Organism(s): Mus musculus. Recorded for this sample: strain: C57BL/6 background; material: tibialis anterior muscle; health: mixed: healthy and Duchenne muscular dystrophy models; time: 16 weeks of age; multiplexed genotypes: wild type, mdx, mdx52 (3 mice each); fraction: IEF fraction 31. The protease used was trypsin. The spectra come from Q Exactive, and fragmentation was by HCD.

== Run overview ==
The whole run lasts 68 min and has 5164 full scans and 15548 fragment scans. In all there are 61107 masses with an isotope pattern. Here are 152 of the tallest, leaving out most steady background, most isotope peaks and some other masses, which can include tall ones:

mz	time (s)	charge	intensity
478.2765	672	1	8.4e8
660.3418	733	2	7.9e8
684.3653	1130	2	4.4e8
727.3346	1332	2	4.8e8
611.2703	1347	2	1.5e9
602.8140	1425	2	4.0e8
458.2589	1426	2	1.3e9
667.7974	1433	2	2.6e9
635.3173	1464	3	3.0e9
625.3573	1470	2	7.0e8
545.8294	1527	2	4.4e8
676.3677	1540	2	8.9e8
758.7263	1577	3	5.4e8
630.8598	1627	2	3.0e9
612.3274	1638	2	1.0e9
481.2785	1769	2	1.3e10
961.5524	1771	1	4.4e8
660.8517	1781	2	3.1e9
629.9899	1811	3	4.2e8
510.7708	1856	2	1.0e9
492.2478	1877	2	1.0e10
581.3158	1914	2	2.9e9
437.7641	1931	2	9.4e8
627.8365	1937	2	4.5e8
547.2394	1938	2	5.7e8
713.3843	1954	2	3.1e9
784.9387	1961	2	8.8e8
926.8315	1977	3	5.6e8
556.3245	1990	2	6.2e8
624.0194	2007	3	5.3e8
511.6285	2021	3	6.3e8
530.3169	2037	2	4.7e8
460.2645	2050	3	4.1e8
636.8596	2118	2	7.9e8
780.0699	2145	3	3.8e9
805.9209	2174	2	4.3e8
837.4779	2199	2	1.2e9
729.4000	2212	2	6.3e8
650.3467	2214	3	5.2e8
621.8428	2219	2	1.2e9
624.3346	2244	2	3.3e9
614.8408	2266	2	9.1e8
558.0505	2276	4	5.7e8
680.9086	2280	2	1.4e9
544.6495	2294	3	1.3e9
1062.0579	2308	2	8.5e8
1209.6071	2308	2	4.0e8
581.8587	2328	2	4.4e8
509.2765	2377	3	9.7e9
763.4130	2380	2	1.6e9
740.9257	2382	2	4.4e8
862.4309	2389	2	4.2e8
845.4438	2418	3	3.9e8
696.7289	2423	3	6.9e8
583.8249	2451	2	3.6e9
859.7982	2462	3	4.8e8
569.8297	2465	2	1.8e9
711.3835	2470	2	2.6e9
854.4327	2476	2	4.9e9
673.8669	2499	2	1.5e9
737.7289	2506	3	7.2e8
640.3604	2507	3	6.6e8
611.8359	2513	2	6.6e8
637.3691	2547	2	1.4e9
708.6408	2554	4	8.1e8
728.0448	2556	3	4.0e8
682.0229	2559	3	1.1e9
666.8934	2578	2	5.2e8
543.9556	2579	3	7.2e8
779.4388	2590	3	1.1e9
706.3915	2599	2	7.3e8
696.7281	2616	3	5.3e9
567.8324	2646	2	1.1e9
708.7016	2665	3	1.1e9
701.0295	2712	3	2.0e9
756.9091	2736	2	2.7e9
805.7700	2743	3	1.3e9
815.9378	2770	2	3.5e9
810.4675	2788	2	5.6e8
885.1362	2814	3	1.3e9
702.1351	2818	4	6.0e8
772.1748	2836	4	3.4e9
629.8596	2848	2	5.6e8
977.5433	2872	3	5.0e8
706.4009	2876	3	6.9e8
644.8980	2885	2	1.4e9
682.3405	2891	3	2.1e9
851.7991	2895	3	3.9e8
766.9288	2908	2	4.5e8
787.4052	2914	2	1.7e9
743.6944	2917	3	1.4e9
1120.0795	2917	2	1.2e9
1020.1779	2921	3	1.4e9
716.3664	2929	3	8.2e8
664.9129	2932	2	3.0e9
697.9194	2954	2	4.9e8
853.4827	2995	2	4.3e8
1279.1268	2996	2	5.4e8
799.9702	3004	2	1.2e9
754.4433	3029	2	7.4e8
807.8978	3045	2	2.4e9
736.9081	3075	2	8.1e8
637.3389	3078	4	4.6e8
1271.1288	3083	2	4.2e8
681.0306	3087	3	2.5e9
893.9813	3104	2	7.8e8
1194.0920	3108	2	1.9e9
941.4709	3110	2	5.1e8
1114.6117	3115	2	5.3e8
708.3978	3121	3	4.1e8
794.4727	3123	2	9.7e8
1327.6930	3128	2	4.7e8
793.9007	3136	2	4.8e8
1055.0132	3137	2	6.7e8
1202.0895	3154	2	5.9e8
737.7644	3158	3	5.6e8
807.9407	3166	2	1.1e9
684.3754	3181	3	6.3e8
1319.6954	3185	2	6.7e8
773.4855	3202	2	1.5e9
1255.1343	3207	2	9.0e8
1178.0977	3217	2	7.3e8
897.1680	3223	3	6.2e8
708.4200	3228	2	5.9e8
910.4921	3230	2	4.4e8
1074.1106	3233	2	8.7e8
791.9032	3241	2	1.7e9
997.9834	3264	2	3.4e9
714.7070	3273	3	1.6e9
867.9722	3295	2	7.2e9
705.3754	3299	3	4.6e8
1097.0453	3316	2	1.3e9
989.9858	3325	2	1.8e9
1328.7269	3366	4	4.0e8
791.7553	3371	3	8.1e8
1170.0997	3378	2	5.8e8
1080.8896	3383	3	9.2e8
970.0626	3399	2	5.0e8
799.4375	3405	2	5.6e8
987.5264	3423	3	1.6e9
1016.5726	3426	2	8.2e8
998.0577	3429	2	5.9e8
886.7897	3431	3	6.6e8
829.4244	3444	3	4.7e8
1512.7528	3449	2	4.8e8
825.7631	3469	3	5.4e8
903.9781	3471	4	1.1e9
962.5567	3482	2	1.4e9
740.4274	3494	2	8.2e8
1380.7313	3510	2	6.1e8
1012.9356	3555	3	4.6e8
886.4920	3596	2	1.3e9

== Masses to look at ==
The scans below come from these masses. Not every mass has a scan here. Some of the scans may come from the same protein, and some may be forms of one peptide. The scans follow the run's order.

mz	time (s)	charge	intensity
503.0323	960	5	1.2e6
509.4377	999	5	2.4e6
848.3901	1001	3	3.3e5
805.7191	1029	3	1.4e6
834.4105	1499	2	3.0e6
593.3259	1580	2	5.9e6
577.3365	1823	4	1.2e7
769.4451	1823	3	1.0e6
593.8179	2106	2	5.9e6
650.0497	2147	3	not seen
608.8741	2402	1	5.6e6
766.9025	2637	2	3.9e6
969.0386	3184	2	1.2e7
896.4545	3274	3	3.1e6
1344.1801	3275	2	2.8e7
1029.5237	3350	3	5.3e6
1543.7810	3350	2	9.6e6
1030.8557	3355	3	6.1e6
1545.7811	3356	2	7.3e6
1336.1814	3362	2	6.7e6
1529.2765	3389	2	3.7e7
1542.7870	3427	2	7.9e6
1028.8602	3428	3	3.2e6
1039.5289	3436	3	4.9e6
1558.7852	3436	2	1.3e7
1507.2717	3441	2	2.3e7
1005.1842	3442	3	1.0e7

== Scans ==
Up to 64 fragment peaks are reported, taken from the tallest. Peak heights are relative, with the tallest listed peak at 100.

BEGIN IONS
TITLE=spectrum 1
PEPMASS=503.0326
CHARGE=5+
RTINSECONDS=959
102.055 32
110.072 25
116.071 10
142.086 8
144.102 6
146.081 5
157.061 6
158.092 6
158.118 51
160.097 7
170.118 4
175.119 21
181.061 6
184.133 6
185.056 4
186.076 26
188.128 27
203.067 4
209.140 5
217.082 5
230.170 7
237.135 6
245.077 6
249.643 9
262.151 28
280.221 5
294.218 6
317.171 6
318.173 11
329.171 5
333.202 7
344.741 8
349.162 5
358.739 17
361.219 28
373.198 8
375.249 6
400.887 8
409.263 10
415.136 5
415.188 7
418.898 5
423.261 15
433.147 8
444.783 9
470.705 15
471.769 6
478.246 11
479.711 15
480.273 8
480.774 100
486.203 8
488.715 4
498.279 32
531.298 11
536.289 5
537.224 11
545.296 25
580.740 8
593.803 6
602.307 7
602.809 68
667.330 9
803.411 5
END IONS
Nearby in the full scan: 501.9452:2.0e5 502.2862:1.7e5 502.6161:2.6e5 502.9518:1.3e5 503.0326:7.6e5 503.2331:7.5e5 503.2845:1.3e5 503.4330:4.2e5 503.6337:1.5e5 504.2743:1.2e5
What each peak is:
* 175.119 = y1+
* 262.151 = y2+
* 361.219 = y3+
* 498.279 = y4+
* 249.643 = y4++
* 318.173 = y5++
* 488.715 = y8++
* 294.218 = b1++
* 358.739 = b2++
* 423.261 = b3++
* 480.774 = b4++
* 545.296 = b5++
* 602.809 = b6++
* 667.330 = b7++
* 158.092 = y1-NH3+
* 480.273 = y4-H2O+
* 415.188 = y7-H2O++
* 479.711 = y8-H2O++
* 537.224 = y9-H2O++
* 580.740 = y10-H2O++
* 471.769 = b4-H2O++
* 536.289 = b5-H2O++
* 593.803 = b6-H2O++
* 185.056 = int. SD-H2O
* 203.067 = int. SD
* 209.140 = int. HV-CO
* 217.082 = int. ES
* 237.135 = int. HV
* 245.077 = int. ED
* 102.055 = E immonium
* 110.072 = H immonium
* 230.170 = whole tag
Likeliest peptide: (tmt)-K(tmt)EEDEDESDED(-h2o)DHHVSR
Probability correct: 0.40
Next best: (tmt)-K(tmt)EEDEDESDEDD(-h2o)HHVSR (confidence 0.40); (tmt)-K(tmt)EEDEDESDE(-h2o)DDHHVSR (confidence 0.05)
The doubt is over which residue is modified.
From: Histidine rich calcium binding protein (Hrc, G5E8J6)

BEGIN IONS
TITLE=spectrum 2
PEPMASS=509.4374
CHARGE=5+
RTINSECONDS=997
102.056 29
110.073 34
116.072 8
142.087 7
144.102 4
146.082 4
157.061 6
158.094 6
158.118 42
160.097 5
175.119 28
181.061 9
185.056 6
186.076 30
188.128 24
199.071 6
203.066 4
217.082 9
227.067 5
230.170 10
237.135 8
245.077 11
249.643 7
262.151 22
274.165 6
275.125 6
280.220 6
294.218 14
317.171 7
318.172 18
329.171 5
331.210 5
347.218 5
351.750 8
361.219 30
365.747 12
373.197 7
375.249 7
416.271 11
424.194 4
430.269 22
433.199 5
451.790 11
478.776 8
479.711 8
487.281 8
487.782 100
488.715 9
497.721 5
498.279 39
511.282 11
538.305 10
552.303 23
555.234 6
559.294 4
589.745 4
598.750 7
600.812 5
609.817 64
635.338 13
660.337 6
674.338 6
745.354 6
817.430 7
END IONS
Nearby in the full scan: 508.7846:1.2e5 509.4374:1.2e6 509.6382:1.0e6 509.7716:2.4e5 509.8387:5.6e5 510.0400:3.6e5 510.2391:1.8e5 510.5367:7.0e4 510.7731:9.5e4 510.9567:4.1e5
What each peak is:
* 175.119 = y1+
* 262.151 = y2+
* 361.219 = y3+
* 498.279 = y4+
* 249.643 = y4++
* 635.338 = y5+
* 318.172 = y5++
* 433.199 = y7++
* 497.721 = y8++
* 555.234 = y9++
* 598.750 = y10++
* 294.218 = b1++
* 365.747 = b2++
* 430.269 = b3++
* 487.782 = b4++
* 552.303 = b5++
* 609.817 = b6++
* 674.338 = b7++
* 158.094 = y1-NH3+
* 424.194 = y7-H2O++
* 488.715 = y8-H2O++
* 589.745 = y10-H2O++
* 478.776 = b4-H2O++
* 600.812 = b6-H2O++
* 185.056 = int. SD-H2O
* 199.071 = int. ES-H2O
* 203.066 = int. SD
* 217.082 = int. ES
* 227.067 = int. ED-H2O
* 237.135 = int. HV
* 245.077 = int. ED
* 275.125 = int. HH
* 102.056 = E immonium
* 110.073 = H immonium
* 230.170 = whole tag
Likeliest peptide: (tmt)-K(tmt)E(me)EDEDESDEDDHHVSR
Probability correct: 0.75
Next best: (tmt)-K(tmt)EE(me)DEDESDEDDHHVSR (confidence 0.15)
The doubt is over which residue is modified.
From: Histidine rich calcium binding protein (Hrc, G5E8J6)

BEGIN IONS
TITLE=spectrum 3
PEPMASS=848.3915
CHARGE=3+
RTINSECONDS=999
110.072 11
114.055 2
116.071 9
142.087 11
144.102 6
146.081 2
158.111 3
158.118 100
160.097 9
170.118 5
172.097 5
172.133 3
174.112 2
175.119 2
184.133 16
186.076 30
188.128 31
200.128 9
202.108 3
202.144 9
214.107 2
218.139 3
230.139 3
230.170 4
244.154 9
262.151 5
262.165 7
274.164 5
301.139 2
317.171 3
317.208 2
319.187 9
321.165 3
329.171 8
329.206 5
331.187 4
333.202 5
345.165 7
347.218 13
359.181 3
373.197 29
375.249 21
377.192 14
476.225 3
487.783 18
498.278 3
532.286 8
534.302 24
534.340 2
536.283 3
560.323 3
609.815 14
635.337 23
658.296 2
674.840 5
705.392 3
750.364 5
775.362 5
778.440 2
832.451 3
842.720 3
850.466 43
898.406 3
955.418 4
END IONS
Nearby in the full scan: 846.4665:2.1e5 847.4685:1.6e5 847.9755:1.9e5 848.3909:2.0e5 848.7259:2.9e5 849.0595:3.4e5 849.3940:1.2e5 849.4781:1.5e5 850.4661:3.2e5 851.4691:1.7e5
What each peak is:
* 175.119 = y1+
* 262.151 = y2+
* 498.278 = y4+
* 635.337 = y5+
* 750.364 = y6+
* 487.783 = b4++
* 609.815 = b6++
* 775.362 = b9++
* 842.720 = prec-NH3+++
* 110.072 = H immonium
* 230.170 = whole tag
Likeliest peptide: (tmt)-K(tmt)EE(me)DEDESDEDDHHVSR
Probability correct: 0.15
Next best: (tmt)-K(tmt)E(me)EDEDESDEDDHHVSR (confidence 0.15)
The doubt is over which residue is modified.
From: Histidine rich calcium binding protein (Hrc, G5E8J6), if the peptide is right

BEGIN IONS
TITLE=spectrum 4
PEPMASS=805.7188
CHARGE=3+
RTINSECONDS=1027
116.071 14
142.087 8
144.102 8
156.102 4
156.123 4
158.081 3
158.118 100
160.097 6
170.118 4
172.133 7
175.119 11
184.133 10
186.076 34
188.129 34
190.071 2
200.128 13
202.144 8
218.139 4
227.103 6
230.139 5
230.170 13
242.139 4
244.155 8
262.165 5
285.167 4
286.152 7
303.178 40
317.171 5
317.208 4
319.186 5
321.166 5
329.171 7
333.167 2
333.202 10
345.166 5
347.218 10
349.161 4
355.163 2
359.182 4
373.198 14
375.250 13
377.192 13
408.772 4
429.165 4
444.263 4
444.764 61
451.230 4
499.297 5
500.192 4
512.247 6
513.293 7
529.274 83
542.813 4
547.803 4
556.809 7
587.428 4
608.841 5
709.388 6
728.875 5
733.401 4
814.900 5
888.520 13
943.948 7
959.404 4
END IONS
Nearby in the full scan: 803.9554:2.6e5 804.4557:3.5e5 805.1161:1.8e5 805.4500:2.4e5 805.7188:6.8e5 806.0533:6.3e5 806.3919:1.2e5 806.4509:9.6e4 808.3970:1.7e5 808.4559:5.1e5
What each peak is:
* 175.119 = y1+
* 303.178 = y2+
* 529.274 = y4+
* 959.404 = y8+
* 587.428 = b1+
* 888.520 = b4+
* 444.764 = b4++
* 513.293 = b5++
* 556.809 = b6++
* 728.875 = b9++
* 814.900 = b11++
* 943.948 = b13++
* 285.167 = y2-H2O+
* 286.152 = y2-NH3+
* 512.247 = y4-NH3+
* 547.803 = b6-H2O++
* 355.163 = int. PEQ
* 230.170 = whole tag
Likeliest peptide: (tmt)-K(tmt)EGDHSSQEGDE(me)DPEQR
Probability correct: 0.70
Next best: (tmt)-K(tmt)EGDHSSQEGDED(me)PEQR (confidence 0.20)
The doubt is over which residue is modified.
From: Histidine rich calcium binding protein (Hrc, G5E8J6)

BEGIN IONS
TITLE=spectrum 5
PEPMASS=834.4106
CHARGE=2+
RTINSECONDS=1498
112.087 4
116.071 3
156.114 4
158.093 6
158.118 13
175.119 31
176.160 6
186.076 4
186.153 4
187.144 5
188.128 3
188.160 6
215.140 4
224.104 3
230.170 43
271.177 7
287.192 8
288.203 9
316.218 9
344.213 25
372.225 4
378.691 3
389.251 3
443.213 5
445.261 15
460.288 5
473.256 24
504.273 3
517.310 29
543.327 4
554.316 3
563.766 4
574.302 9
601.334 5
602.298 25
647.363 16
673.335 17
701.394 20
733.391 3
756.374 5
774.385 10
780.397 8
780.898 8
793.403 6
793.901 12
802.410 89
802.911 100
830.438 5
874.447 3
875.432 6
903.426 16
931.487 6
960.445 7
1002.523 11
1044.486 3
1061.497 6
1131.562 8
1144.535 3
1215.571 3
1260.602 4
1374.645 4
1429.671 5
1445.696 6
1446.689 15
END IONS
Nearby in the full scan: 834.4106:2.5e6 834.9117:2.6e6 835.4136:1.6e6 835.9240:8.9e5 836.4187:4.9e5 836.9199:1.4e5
What each peak is:
* 175.119 = y1+
* 288.203 = y2+
* 389.251 = y3+
* 460.288 = y4+
* 344.213 = b1+
* 473.256 = b2+
* 602.298 = b3+
* 673.335 = b4+
* 774.385 = b5+
* 903.426 = b6+
* 960.445 = b7+
* 1061.497 = b8+
* 158.093 = y1-NH3+
* 271.177 = y2-NH3+
* 372.225 = y3-NH3+
* 543.327 = y5-CH4SO+
* 701.394 = y7-CH4SO+
* 830.438 = y8-CH4SO+
* 931.487 = y9-CH4SO+
* 1002.523 = y10-CH4SO+
* 1131.562 = y11-CH4SO+
* 1260.602 = y12-CH4SO+
* 756.374 = b5-H2O+
* 1144.535 = b9-CH4SO+
* 1215.571 = b10-CH4SO+
* 316.218 = a1+
* 445.261 = a2+
* 574.302 = a3+
* 875.432 = a6+
* 802.410 = prec-CH4SO++
* 112.087 = R-NH3 immonium
* 230.170 = whole tag
* 802.911 = prec-CH4SO++ isotope
Likeliest peptide: (tmt)-NEEATEGTM(ox)ATLR
Probability correct: 0.99
From: Obscurin (Obscn, A2AAJ9)

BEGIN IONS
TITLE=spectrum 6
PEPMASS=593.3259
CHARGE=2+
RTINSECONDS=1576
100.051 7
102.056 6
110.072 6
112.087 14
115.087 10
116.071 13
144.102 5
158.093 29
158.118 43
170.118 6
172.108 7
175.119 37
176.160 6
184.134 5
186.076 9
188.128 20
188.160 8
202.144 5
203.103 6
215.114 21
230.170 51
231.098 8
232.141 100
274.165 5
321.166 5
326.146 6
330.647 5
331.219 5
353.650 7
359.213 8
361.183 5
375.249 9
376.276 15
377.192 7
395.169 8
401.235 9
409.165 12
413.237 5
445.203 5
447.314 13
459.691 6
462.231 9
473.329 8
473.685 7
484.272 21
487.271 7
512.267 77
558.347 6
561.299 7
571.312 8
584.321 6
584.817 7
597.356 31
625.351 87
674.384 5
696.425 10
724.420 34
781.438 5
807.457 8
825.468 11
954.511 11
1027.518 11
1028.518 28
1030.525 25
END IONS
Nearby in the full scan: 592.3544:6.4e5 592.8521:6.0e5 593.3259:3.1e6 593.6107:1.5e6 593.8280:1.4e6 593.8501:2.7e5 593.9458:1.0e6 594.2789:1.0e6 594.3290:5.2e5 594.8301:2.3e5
What each peak is:
* 175.119 = y1+
* 232.141 = y2+
* 361.183 = y3+
* 462.231 = y4+
* 561.299 = y5+
* 674.384 = y6+
* 512.267 = b3+
* 625.351 = b4+
* 724.420 = b5+
* 825.468 = b6+
* 954.511 = b7+
* 158.093 = y1-NH3+
* 215.114 = y2-NH3+
* 445.203 = y4-NH3+
* 807.457 = b6-H2O+
* 484.272 = a3+
* 597.356 = a4+
* 696.425 = a5+
* 584.321 = prec-H2O++
* 584.817 = prec-NH3++
* 203.103 = int. TE-CO
* 231.098 = int. TE
* 102.056 = E immonium
* 112.087 = R-NH3 immonium
* 230.170 = whole tag
Likeliest peptide: (tmt)-D(-h2o)GQLVTEGR
Probability correct: 0.85
From: Obscurin (Obscn, A2AAJ9)

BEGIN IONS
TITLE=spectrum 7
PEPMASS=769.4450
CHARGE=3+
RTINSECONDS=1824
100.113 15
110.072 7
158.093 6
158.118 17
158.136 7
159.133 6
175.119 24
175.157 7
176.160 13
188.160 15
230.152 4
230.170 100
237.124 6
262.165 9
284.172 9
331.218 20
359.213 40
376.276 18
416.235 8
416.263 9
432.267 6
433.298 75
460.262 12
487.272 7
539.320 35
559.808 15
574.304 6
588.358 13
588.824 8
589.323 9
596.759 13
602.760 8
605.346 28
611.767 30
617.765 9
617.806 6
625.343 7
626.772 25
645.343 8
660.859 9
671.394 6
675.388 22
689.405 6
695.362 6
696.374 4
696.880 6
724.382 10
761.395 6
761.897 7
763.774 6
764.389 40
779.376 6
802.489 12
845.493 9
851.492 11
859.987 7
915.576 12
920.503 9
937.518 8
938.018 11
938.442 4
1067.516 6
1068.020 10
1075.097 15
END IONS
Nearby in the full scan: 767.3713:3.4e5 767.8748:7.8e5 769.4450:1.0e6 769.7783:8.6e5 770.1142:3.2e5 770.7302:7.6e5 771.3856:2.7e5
What each peak is:
* 376.276 = y1+
* 433.298 = y2+
* 605.346 = y4+
* 539.320 = y6++
* 625.343 = y8++
* 660.859 = y9++
* 696.374 = y10++
* 859.987 = y13++
* 588.358 = b3+
* 689.405 = b4+
* 802.489 = b5+
* 915.576 = b6+
* 851.492 = b12++
* 937.518 = b14++
* 671.394 = b4-H2O+
* 763.774 = prec-NH3+++
* 645.343 = int. GDK(tmt)D
* 230.170 = whole tag
* 938.018 = b14++ isotope
Likeliest peptide: ETK(tmt)TLLAAGDK(tmt)DGDGK(tmt)
Probability correct: 0.99
From: Parvalbumin alpha (Pvalb, P32848)

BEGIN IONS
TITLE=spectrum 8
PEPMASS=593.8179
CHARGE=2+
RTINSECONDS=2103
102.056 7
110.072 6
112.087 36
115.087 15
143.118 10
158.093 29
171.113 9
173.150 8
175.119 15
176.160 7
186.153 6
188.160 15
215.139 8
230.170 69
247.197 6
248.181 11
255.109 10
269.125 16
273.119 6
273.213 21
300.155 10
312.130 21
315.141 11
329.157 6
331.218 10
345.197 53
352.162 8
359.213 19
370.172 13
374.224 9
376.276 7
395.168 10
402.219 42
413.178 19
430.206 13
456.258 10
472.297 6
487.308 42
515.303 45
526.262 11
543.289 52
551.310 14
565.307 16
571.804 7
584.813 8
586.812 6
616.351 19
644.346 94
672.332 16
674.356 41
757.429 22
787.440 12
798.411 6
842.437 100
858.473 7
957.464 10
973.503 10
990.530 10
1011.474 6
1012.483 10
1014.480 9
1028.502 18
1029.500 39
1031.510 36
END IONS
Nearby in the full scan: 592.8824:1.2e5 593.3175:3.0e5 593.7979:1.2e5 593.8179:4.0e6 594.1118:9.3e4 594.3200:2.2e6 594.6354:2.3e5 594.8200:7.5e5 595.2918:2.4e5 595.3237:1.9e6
What each peak is:
* 175.119 = y1+
* 329.157 = y3+
* 430.206 = y4+
* 543.289 = y5+
* 672.332 = y6+
* 842.437 = y8+
* 345.197 = b1+
* 402.219 = b2+
* 515.303 = b3+
* 644.346 = b4+
* 757.429 = b5+
* 858.473 = b6+
* 158.093 = y1-NH3+
* 312.130 = y3-NH3+
* 413.178 = y4-NH3+
* 526.262 = y5-NH3+
* 374.224 = a2+
* 487.308 = a3+
* 616.351 = a4+
* 584.813 = prec-H2O++
* 143.118 = int. GI-CO
* 171.113 = int. GI
* 215.139 = int. LT
* 300.155 = int. GIE
* 102.056 = E immonium
* 112.087 = R-NH3 immonium
* 230.170 = whole tag
Likeliest peptide: (tmt)-DGIELTD(-h2o)GR
Probability correct: 0.70
From: Obscurin (Obscn, A2AAJ9), if the peptide is right

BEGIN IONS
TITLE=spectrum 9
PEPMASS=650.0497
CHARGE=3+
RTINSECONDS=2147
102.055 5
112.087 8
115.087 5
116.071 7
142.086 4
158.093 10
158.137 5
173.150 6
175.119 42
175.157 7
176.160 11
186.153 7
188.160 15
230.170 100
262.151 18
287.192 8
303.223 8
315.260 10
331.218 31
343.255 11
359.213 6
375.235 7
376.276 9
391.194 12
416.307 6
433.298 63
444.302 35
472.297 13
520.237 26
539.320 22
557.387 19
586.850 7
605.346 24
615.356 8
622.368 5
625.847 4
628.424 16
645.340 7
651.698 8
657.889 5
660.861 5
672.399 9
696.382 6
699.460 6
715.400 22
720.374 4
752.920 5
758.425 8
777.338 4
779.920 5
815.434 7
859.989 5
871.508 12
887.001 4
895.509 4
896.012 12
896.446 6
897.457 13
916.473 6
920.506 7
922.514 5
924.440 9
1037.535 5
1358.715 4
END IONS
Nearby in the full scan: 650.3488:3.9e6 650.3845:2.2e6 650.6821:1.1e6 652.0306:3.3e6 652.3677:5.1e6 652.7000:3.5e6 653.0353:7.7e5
Relative to scan 7, this peptide measures about 358.19 Da lighter. Shared peaks include that scan's y1+, y2+, y4+, y6++, y9++ and y10++. Shifted by that mass, divided by the ion's charge: that scan's b4+ to 331.218 (b1+ here), b5+ to 444.302 (b2+ here), b6+ to 557.387 (b3+ here), b12++ to 672.399 (b9++ here), b14++ to 758.425 (b11++ here).
What each peak is:
* 376.276 = y1+
* 433.298 = y2+
* 605.346 = y4+
* 720.374 = y5+
* 539.320 = y6++
* 660.861 = y9++
* 696.382 = y10++
* 752.920 = y11++
* 331.218 = b1+
* 444.302 = b2+
* 557.387 = b3+
* 628.424 = b4+
* 699.460 = b5+
* 871.508 = b7+
* 672.399 = b9++
* 758.425 = b11++
* 303.223 = a1+
* 416.307 = a2+
* 645.340 = int. GDK(tmt)D
* 230.170 = whole tag
Likeliest peptide: (tmt)-TLLAAGDK(tmt)DGDGK(tmt)
Probability correct: 0.99
From: Parvalbumin alpha (Pvalb, P32848)

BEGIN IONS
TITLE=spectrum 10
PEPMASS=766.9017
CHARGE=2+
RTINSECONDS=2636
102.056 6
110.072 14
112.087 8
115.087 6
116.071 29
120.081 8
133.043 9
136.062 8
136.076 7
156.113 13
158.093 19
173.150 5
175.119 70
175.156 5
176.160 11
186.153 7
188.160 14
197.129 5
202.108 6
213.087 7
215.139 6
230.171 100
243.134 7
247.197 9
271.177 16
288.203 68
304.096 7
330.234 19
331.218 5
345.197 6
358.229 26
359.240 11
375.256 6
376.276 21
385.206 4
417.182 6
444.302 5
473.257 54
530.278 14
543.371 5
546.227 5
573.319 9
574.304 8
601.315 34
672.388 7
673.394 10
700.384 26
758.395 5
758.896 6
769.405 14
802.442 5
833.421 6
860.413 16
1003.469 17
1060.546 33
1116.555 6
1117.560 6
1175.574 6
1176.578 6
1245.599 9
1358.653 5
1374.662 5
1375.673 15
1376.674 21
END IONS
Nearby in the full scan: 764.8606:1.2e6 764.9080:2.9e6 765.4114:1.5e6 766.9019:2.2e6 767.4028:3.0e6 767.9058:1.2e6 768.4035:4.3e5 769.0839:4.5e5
What each peak is:
* 175.119 = y1+
* 288.203 = y2+
* 673.394 = y5+
* 833.421 = y6+
* 1060.546 = y9+
* 1175.574 = y10+
* 358.229 = b1+
* 473.257 = b2+
* 530.278 = b3+
* 601.315 = b4+
* 700.384 = b5+
* 860.413 = b6+
* 1003.469 = b7+
* 1116.555 = b8+
* 1245.599 = b9+
* 158.093 = y1-NH3+
* 271.177 = y2-NH3+
* 330.234 = a1+
* 573.319 = a4+
* 672.388 = a5+
* 758.395 = prec-NH3++
* 215.139 = int. LE-CO
* 243.134 = int. LE
* 304.096 = int. C(cam)E(me)
* 417.182 = int. C(cam)E(me)L
* 546.227 = int. C(cam)E(me)LE
* 102.056 = E immonium
* 112.087 = R-NH3 immonium
* 133.043 = C(cam) immonium
* 230.171 = whole tag
* 758.896 = prec-NH3++ isotope
* 1117.560 = b8+ isotope
* 1176.578 = y10+ isotope
Likeliest peptide: (tmt)-QDGAVC(cam)E(me)LEIR
Probability correct: 0.90
From: Obscurin (Obscn, A2AAJ9)

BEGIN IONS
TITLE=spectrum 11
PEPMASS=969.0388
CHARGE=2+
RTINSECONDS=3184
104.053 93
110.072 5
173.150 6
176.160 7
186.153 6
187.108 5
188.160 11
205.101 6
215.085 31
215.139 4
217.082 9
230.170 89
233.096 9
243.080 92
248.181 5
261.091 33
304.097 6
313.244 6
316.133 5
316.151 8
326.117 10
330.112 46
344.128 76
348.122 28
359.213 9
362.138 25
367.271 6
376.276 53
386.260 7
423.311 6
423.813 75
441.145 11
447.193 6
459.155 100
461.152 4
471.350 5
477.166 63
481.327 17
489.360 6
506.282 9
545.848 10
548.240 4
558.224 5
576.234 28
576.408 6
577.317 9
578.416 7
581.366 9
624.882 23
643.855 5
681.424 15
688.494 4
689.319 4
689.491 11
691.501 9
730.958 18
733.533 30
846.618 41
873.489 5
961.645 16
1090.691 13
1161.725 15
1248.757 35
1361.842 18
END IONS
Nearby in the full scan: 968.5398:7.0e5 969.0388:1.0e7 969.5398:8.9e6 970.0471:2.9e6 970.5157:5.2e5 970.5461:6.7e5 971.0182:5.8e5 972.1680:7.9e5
What each peak is:
* 376.276 = y1+
* 733.533 = y2+
* 846.618 = y3+
* 961.645 = y4+
* 1090.691 = y5+
* 1161.725 = y6+
* 581.366 = y6++
* 1248.757 = y7+
* 624.882 = y7++
* 1361.842 = y8+
* 681.424 = y8++
* 730.958 = y9++
* 261.091 = b2+
* 362.138 = b3+
* 477.166 = b4+
* 576.234 = b5+
* 689.319 = b6+
* 243.080 = b2-H2O+
* 344.128 = b3-H2O+
* 459.155 = b4-H2O+
* 558.224 = b5-H2O+
* 233.096 = a2+
* 548.240 = a5+
* 217.082 = int. TD
* 316.151 = int. TDV
* 330.112 = int. MTD-H2O
* 348.122 = int. MTD
* 447.193 = int. MTDV
* 471.350 = int. IK(tmt)
* 104.053 = M immonium
* 230.170 = whole tag
Likeliest peptide: (ac)-SMTDVLSAEDIK(tmt)K(tmt)
Probability correct: 0.99
From: Parvalbumin alpha (Pvalb, P32848)

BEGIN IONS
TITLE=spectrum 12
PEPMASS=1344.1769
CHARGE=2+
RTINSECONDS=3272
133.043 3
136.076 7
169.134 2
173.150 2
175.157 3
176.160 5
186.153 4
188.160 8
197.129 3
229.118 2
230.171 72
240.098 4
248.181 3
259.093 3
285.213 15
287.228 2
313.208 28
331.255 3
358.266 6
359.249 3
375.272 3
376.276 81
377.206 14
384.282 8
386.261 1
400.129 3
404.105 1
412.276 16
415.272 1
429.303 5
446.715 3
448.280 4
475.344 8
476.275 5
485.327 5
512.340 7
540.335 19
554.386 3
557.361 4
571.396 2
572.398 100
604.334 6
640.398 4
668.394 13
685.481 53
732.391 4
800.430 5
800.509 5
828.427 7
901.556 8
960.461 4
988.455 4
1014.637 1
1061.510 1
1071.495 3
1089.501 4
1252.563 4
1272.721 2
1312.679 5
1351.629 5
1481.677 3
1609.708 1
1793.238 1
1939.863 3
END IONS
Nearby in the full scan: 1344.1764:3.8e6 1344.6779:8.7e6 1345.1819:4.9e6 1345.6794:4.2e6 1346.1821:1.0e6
What each peak is:
* 376.276 = y1+
* 475.344 = y2+
* 572.398 = y3+
* 685.481 = y4+
* 800.509 = y5+
* 901.556 = y6+
* 1014.637 = y7+
* 1272.721 = y9+
* 377.206 = b1+
* 476.275 = b2+
* 604.334 = b3+
* 732.391 = b4+
* 358.266 = y1-H2O+
* 359.249 = y1-NH3+
* 554.386 = y3-H2O+
* 412.276 = b2-CH4SO+
* 540.335 = b3-CH4SO+
* 668.394 = b4-CH4SO+
* 828.427 = b5-CH4SO+
* 988.455 = b6-CH4SO+
* 1089.501 = b7-CH4SO+
* 1252.563 = b8-CH4SO+
* 1351.629 = b9-CH4SO+
* 448.280 = a2+
* 169.134 = int. PV-CO
* 197.129 = int. PV
* 229.118 = int. VE
* 259.093 = int. EE
* 133.043 = C(cam) immonium
* 136.076 = Y immonium
* 230.171 = whole tag
Likeliest peptide: (tmt)-M(ox)VQQC(cam)C(cam)TYVEEITDLPVK(tmt)
Probability correct: 0.99
From: 26S proteasome non-ATPase regulatory subunit 12 (Psmd12, Q9D8W5)

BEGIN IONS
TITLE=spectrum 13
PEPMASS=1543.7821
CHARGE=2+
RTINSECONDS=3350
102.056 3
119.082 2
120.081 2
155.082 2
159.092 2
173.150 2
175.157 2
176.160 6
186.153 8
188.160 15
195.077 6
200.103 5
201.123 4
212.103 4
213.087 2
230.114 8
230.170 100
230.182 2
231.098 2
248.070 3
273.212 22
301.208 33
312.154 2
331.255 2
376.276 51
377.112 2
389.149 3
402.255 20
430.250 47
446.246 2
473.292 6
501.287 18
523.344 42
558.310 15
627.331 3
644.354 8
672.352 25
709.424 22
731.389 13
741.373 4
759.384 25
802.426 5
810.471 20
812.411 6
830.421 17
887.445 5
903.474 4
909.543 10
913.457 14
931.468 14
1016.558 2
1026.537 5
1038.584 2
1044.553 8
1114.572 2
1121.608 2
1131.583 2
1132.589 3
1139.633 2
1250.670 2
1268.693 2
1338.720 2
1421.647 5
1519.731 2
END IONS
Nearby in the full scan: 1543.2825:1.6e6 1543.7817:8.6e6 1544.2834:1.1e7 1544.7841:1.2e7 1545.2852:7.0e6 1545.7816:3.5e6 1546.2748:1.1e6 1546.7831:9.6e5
What each peak is:
* 376.276 = y1+
* 523.344 = y2+
* 709.424 = y3+
* 810.471 = y4+
* 909.543 = y5+
* 1038.584 = y6+
* 1139.633 = y7+
* 1338.720 = y9+
* 301.208 = b1+
* 430.250 = b2+
* 501.287 = b3+
* 558.310 = b4+
* 672.352 = b5+
* 759.384 = b6+
* 830.421 = b7+
* 931.468 = b8+
* 1044.553 = b9+
* 1131.583 = b10+
* 1519.731 = b13+
* 1250.670 = y8-NH3+
* 741.373 = b6-H2O+
* 812.411 = b7-H2O+
* 913.457 = b8-H2O+
* 1026.537 = b9-H2O+
* 273.212 = a1+
* 402.255 = a2+
* 473.292 = a3+
* 644.354 = a5+
* 731.389 = a6+
* 802.426 = a7+
* 903.474 = a8+
* 1016.558 = a9+
* 200.103 = int. QA
* 201.123 = int. LS
* 212.103 = int. TQ-H2O
* 213.087 = int. TE-H2O
* 230.114 = int. TQ
* 231.098 = int. TE
* 248.070 = int. SC(cam)
* 377.112 = int. SC(cam)E
* 389.149 = int. C(cam)EV
* 102.056 = E immonium
* 120.081 = F immonium
* 159.092 = W immonium
* 230.170 = whole tag
* 1132.589 = b10+ isotope
Likeliest peptide: (tmt)-AEAGNSATLSC(cam)EVTQAQTEVTWFK(tmt)
Probability correct: 0.99
From: Obscurin (Obscn, A2AAJ9)

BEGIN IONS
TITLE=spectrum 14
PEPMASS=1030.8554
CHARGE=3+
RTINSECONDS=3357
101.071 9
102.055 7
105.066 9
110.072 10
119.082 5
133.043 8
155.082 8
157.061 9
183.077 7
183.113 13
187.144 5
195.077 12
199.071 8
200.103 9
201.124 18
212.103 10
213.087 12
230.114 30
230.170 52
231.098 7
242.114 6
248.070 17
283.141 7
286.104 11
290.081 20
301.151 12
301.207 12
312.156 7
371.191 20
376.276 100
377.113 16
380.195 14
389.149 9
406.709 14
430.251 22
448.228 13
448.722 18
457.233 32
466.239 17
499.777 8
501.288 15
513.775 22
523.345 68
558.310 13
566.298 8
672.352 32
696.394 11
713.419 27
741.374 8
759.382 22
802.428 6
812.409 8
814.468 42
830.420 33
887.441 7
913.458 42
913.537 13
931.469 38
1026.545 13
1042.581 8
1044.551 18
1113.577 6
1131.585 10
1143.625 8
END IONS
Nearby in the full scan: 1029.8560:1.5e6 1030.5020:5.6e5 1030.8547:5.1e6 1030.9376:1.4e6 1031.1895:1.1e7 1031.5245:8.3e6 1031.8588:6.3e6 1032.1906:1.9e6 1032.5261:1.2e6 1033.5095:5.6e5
Compared with scan 13, this peptide measures about 3.99 Da heavier. The peaks in common include scan 13's b5+, b6+, b7+, b8+, b9+, b10+, y1+ and y2+. Shifted by that mass: that scan's y3+ to 713.419, y4+ to 814.468, y5+ to 913.537, y6+ to 1042.581, y7+ to 1143.625.
What each peak is:
* 376.276 = y1+
* 523.345 = y2+
* 713.419 = y3+
* 814.468 = y4+
* 913.537 = y5+
* 1042.581 = y6+
* 1143.625 = y7+
* 301.207 = b1+
* 430.251 = b2+
* 501.288 = b3+
* 558.310 = b4+
* 672.352 = b5+
* 759.382 = b6+
* 830.420 = b7+
* 931.469 = b8+
* 1044.551 = b9+
* 1131.585 = b10+
* 696.394 = y3-NH3+
* 741.374 = b6-H2O+
* 812.409 = b7-H2O+
* 913.458 = b8-H2O+
* 1026.545 = b9-H2O+
* 1113.577 = b10-H2O+
* 802.428 = a7+
* 183.113 = int. LS-H2O
* 200.103 = int. QA
* 201.124 = int. LS
* 212.103 = int. TQ-H2O
* 213.087 = int. TE-H2O
* 230.114 = int. TQ
* 231.098 = int. TE
* 248.070 = int. SC(cam)
* 283.141 = int. TQA-H2O
* 290.081 = int. C(cam)E
* 301.151 = int. TQA
* 377.113 = int. SC(cam)E
* 389.149 = int. C(cam)EV
* 101.071 = Q immonium
* 102.055 = E immonium
* 133.043 = C(cam) immonium
* 230.170 = whole tag
Likeliest peptide: (tmt)-AEAGNSATLSC(cam)EVTQAQTEVTW(kyn)FK(tmt)
Probability correct: 0.90
From: Obscurin (Obscn, A2AAJ9)

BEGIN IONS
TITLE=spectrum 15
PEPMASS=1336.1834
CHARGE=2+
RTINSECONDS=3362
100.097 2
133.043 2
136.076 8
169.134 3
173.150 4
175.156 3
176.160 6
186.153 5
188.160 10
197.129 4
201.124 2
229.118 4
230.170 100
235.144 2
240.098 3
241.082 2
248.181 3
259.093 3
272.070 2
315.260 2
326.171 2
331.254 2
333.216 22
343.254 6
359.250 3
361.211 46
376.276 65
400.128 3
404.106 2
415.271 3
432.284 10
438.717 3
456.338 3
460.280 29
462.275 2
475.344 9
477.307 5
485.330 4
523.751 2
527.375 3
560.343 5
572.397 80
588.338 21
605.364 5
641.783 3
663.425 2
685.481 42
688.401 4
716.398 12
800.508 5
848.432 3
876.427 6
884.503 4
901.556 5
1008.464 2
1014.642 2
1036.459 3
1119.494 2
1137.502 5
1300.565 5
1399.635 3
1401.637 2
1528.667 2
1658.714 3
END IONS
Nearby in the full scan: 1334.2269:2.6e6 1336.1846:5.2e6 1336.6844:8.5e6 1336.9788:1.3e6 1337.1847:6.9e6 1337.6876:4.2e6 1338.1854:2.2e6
Against scan 12, this peptide measures about 15.99 Da lighter. The peaks in common include scan 12's y1+, y2+, y3+, y4+, y5+, y6+ and y7+. Moved by the same mass: that scan's b1+ to 361.211, b2+ to 460.280, b3+ to 588.338, b4+ to 716.398.
What each peak is:
* 376.276 = y1+
* 475.344 = y2+
* 572.397 = y3+
* 685.481 = y4+
* 800.508 = y5+
* 901.556 = y6+
* 1014.642 = y7+
* 361.211 = b1+
* 460.280 = b2+
* 588.338 = b3+
* 716.398 = b4+
* 876.427 = b5+
* 1036.459 = b6+
* 1137.502 = b7+
* 1300.565 = b8+
* 1399.635 = b9+
* 1528.667 = b10+
* 359.250 = y1-NH3+
* 1119.494 = b7-H2O+
* 333.216 = a1+
* 432.284 = a2+
* 560.343 = a3+
* 688.401 = a4+
* 848.432 = a5+
* 1008.464 = a6+
* 169.134 = int. PV-CO
* 197.129 = int. PV
* 201.124 = int. VE-CO
* 229.118 = int. VE
* 241.082 = int. EE-H2O
* 259.093 = int. EE
* 326.171 = int. DLP
* 133.043 = C(cam) immonium
* 136.076 = Y immonium
* 230.170 = whole tag
Likeliest peptide: (tmt)-MVQQC(cam)C(cam)TYVEEITDLPVK(tmt)
Probability correct: 0.99
From: 26S proteasome non-ATPase regulatory subunit 12 (Psmd12, Q9D8W5)

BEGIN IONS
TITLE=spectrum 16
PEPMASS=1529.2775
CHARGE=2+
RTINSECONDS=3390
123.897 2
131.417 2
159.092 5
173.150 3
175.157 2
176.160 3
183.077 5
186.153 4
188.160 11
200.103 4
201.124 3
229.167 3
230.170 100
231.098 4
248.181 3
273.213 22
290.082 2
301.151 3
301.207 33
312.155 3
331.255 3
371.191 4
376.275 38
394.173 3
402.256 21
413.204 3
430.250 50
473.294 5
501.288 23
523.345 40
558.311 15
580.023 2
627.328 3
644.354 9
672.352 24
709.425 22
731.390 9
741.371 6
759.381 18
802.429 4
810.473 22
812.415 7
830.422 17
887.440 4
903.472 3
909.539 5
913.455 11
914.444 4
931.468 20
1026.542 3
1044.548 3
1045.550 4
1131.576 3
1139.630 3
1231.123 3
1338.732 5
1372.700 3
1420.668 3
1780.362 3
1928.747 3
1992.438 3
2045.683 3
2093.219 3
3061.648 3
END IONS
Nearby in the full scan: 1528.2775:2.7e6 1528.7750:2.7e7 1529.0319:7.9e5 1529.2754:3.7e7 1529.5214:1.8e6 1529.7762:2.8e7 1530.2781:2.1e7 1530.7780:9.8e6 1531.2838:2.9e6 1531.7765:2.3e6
What each peak is:
* 376.275 = y1+
* 523.345 = y2+
* 709.425 = y3+
* 810.473 = y4+
* 909.539 = y5+
* 1139.630 = y7+
* 1338.732 = y9+
* 301.207 = b1+
* 430.250 = b2+
* 501.288 = b3+
* 558.311 = b4+
* 672.352 = b5+
* 759.381 = b6+
* 830.422 = b7+
* 931.468 = b8+
* 1044.548 = b9+
* 1131.576 = b10+
* 1420.668 = b12+
* 741.371 = b6-H2O+
* 812.415 = b7-H2O+
* 913.455 = b8-H2O+
* 914.444 = b8-NH3+
* 1026.542 = b9-H2O+
* 273.213 = a1+
* 402.256 = a2+
* 473.294 = a3+
* 644.354 = a5+
* 731.390 = a6+
* 802.429 = a7+
* 903.472 = a8+
* 200.103 = int. AQ
* 201.124 = int. LS
* 231.098 = int. TE
* 290.082 = int. C(cam)E
* 301.151 = int. AQT
* 159.092 = W immonium
* 230.170 = whole tag
* 1045.550 = b9+ isotope
Likeliest peptide: (tmt)-AEAGNSATLSC(cam)EVAQAQTEVTWFK(tmt) with an M+1 precursor
Probability correct: 0.99
From: Obscurin (Obscn, A2AAJ9)

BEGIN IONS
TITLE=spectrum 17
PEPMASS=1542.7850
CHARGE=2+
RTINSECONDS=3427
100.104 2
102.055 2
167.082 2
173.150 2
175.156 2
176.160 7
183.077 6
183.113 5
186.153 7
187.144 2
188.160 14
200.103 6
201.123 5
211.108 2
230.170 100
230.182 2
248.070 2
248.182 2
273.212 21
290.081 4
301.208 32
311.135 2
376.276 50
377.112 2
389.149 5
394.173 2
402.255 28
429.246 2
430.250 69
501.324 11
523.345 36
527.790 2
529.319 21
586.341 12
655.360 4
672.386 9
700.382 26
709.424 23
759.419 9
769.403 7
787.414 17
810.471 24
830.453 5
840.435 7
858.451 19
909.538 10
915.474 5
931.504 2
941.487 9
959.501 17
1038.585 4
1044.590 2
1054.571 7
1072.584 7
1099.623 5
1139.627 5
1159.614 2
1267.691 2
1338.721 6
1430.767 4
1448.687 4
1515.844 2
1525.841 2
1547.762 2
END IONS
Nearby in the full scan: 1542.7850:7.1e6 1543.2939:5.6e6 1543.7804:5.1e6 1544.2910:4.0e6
What each peak is:
* 376.276 = y1+
* 523.345 = y2+
* 709.424 = y3+
* 810.471 = y4+
* 909.538 = y5+
* 1038.585 = y6+
* 1139.627 = y7+
* 1267.691 = y8+
* 1338.721 = y9+
* 301.208 = b1+
* 430.250 = b2+
* 529.319 = b3+
* 586.341 = b4+
* 700.382 = b5+
* 787.414 = b6+
* 858.451 = b7+
* 959.501 = b8+
* 1072.584 = b9+
* 1159.614 = b10+
* 1448.687 = b12+
* 1547.762 = b13+
* 769.403 = b6-H2O+
* 840.435 = b7-H2O+
* 941.487 = b8-H2O+
* 1054.571 = b9-H2O+
* 273.212 = a1+
* 402.255 = a2+
* 501.324 = a3+
* 672.386 = a5+
* 759.419 = a6+
* 830.453 = a7+
* 931.504 = a8+
* 1044.590 = a9+
* 183.113 = int. LS-H2O
* 200.103 = int. AQ
* 201.123 = int. LS
* 248.070 = int. SC(cam)
* 290.081 = int. C(cam)E
* 377.112 = int. SC(cam)E
* 389.149 = int. C(cam)EV
* 102.055 = E immonium
* 230.170 = whole tag
Likeliest peptide: (tmt)-AEVGNSATLSC(cam)EVAQAQTEVTWFK(tmt)
Probability correct: 0.99
From: Obscurin (Obscn, A2AAJ9)

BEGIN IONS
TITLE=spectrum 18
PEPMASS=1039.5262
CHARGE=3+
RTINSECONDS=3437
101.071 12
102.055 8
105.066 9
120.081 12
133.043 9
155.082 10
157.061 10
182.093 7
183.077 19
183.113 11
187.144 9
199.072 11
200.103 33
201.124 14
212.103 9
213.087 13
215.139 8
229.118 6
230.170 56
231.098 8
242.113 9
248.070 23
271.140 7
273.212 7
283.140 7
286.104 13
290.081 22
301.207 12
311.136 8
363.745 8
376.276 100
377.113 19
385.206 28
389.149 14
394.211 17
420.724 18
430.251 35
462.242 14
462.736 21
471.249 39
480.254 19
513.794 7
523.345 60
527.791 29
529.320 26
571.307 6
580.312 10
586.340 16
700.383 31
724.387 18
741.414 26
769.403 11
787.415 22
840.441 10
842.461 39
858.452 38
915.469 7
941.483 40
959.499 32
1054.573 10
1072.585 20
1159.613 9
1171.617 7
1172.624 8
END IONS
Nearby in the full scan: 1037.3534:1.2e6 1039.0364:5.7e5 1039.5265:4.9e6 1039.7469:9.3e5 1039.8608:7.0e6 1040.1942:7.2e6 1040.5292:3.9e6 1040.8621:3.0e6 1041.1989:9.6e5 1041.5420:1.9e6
Relative to scan 17, this peptide measures about 32.00 Da heavier. The peaks in common include scan 17's b5+, b6+, b7+, b8+, b9+, b10+, y1+ and y2+. Shifted by that mass: scan 17's y3+ to 741.414, y4+ to 842.461, y7+ to 1171.617.
What each peak is:
* 376.276 = y1+
* 523.345 = y2+
* 741.414 = y3+
* 842.461 = y4+
* 1171.617 = y7+
* 301.207 = b1+
* 430.251 = b2+
* 529.320 = b3+
* 586.340 = b4+
* 700.383 = b5+
* 787.415 = b6+
* 858.452 = b7+
* 959.499 = b8+
* 1072.585 = b9+
* 1159.613 = b10+
* 724.387 = y3-NH3+
* 769.403 = b6-H2O+
* 840.441 = b7-H2O+
* 941.483 = b8-H2O+
* 1054.573 = b9-H2O+
* 273.212 = a1+
* 183.113 = int. LS-H2O
* 187.144 = int. TL-CO
* 200.103 = int. AQ
* 201.124 = int. LS
* 213.087 = int. TE-H2O
* 215.139 = int. TL
* 229.118 = int. EV
* 231.098 = int. TE
* 248.070 = int. SC(cam)
* 271.140 = int. VGN
* 290.081 = int. C(cam)E
* 377.113 = int. SC(cam)E
* 389.149 = int. C(cam)EV
* 101.071 = Q immonium
* 102.055 = E immonium
* 120.081 = F immonium
* 133.043 = C(cam) immonium
* 230.170 = whole tag
* 1172.624 = y7+ isotope
Likeliest peptide: (tmt)-AEVGNSATLSC(cam)EVAQAQTEVTW(diox)FK(tmt)
Probability correct: 0.90
From: Obscurin (Obscn, A2AAJ9)

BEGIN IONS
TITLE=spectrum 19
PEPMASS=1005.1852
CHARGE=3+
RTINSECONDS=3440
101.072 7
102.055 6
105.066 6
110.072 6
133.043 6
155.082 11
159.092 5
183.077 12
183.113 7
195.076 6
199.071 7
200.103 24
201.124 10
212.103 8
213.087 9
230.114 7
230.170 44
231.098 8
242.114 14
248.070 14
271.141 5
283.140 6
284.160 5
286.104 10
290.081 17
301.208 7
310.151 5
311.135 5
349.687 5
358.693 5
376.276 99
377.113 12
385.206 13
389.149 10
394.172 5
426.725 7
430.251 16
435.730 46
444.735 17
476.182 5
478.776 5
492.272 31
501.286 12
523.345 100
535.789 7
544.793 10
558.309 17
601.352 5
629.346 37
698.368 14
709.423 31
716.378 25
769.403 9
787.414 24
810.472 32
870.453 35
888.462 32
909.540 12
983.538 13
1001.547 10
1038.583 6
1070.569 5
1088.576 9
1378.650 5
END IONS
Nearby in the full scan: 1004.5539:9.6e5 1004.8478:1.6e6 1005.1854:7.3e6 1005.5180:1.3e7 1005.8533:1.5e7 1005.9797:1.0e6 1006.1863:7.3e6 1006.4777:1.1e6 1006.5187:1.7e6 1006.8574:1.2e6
What each peak is:
* 376.276 = y1+
* 523.345 = y2+
* 709.423 = y3+
* 810.472 = y4+
* 909.540 = y5+
* 1038.583 = y6+
* 301.208 = b1+
* 430.251 = b2+
* 501.286 = b3+
* 558.309 = b4+
* 629.346 = b5+
* 716.378 = b6+
* 787.414 = b7+
* 888.462 = b8+
* 1001.547 = b9+
* 1088.576 = b10+
* 698.368 = b6-H2O+
* 870.453 = b8-H2O+
* 983.538 = b9-H2O+
* 1070.569 = b10-H2O+
* 601.352 = a5+
* 183.113 = int. LS-H2O
* 200.103 = int. AQ
* 201.124 = int. LS
* 212.103 = int. QT-H2O
* 213.087 = int. TE-H2O
* 230.114 = int. QT
* 231.098 = int. TE
* 248.070 = int. SC(cam)
* 271.141 = int. AQA
* 290.081 = int. C(cam)E
* 377.113 = int. SC(cam)E
* 389.149 = int. C(cam)EV
* 476.182 = int. SC(cam)EV
* 101.072 = Q immonium
* 102.055 = E immonium
* 133.043 = C(cam) immonium
* 159.092 = W immonium
* 230.170 = whole tag
Likeliest peptide: (tmt)-AEAGASATLSC(cam)EVAQAQTEVTWFK(tmt)
Probability correct: 0.99
From: Obscurin (Obscn, A2AAJ9)

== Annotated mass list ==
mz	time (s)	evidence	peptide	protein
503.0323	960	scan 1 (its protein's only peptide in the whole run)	(tmt)-K(tmt)EEDEDESDED(-h2o)DHHVSR (site uncertain)	Hrc (rests on one peptide)
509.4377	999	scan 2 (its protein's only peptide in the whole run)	(tmt)-K(tmt)E(me)EDEDESDEDDHHVSR (site uncertain)	Hrc (rests on one peptide)
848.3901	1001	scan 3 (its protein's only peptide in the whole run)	(tmt)-K(tmt)EE(me)DEDESDEDDHHVSR (only a guess)	Hrc, if the peptide is right (rests on one peptide)
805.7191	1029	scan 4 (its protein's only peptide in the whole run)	(tmt)-K(tmt)EGDHSSQEGDE(me)DPEQR (site uncertain)	Hrc (rests on one peptide)
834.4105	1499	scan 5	(tmt)-NEEATEGTM(ox)ATLR	Obscn
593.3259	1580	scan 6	(tmt)-D(-h2o)GQLVTEGR	Obscn
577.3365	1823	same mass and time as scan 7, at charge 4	ETK(tmt)TLLAAGDK(tmt)DGDGK(tmt)	Pvalb
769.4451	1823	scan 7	ETK(tmt)TLLAAGDK(tmt)DGDGK(tmt)	Pvalb
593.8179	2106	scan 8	(tmt)-DGIELTD(-h2o)GR (uncertain)	Obscn, if the peptide is right
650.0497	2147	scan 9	(tmt)-TLLAAGDK(tmt)DGDGK(tmt)	Pvalb
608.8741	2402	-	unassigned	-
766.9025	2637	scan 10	(tmt)-QDGAVC(cam)E(me)LEIR	Obscn
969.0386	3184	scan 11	(ac)-SMTDVLSAEDIK(tmt)K(tmt)	Pvalb
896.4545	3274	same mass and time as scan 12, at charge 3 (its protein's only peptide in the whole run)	(tmt)-M(ox)VQQC(cam)C(cam)TYVEEITDLPVK(tmt)	Psmd12 (rests on one peptide)
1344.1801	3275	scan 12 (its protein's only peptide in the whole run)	(tmt)-M(ox)VQQC(cam)C(cam)TYVEEITDLPVK(tmt)	Psmd12 (rests on one peptide)
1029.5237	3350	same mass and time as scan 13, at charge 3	(tmt)-AEAGNSATLSC(cam)EVTQAQTEVTWFK(tmt)	Obscn
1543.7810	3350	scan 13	(tmt)-AEAGNSATLSC(cam)EVTQAQTEVTWFK(tmt)	Obscn
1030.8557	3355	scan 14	(tmt)-AEAGNSATLSC(cam)EVTQAQTEVTW(kyn)FK(tmt)	Obscn
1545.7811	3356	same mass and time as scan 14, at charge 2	(tmt)-AEAGNSATLSC(cam)EVTQAQTEVTW(kyn)FK(tmt)	Obscn
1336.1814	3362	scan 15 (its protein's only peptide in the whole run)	(tmt)-MVQQC(cam)C(cam)TYVEEITDLPVK(tmt)	Psmd12 (rests on one peptide)
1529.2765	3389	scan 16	(tmt)-AEAGNSATLSC(cam)EVAQAQTEVTWFK(tmt) with an M+1 precursor	Obscn
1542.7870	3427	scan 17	(tmt)-AEVGNSATLSC(cam)EVAQAQTEVTWFK(tmt)	Obscn
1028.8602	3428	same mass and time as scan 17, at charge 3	(tmt)-AEVGNSATLSC(cam)EVAQAQTEVTWFK(tmt)	Obscn
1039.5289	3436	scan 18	(tmt)-AEVGNSATLSC(cam)EVAQAQTEVTW(diox)FK(tmt)	Obscn
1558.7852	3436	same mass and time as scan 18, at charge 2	(tmt)-AEVGNSATLSC(cam)EVAQAQTEVTW(diox)FK(tmt)	Obscn
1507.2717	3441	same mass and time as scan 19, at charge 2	(tmt)-AEAGASATLSC(cam)EVAQAQTEVTWFK(tmt)	Obscn
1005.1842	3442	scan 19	(tmt)-AEAGASATLSC(cam)EVAQAQTEVTWFK(tmt)	Obscn

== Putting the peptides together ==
- Scans 1, 2 and 4: 2 peptides of Histidine rich calcium binding protein (Hrc, G5E8J6). These scans cover residues 317-333 and 522-538 of its 738 residues. Scan 3 may belong here too.
- Scans 5, 6, 10, 13, 14, 16, 17, 18 and 19: 7 peptides of Obscurin (Obscn, A2AAJ9). These scans cover residues 272-280, 875-898, 967-990, 1151-1174, 1243-1266, 4051-4063 and 4795-4805 of its 8886 residues. Scan 8 may belong here too.
- Scans 7, 9 and 11: 3 peptides of Parvalbumin alpha (Pvalb, P32848). These scans cover residues 2-14 and 82-97 of its 110 residues.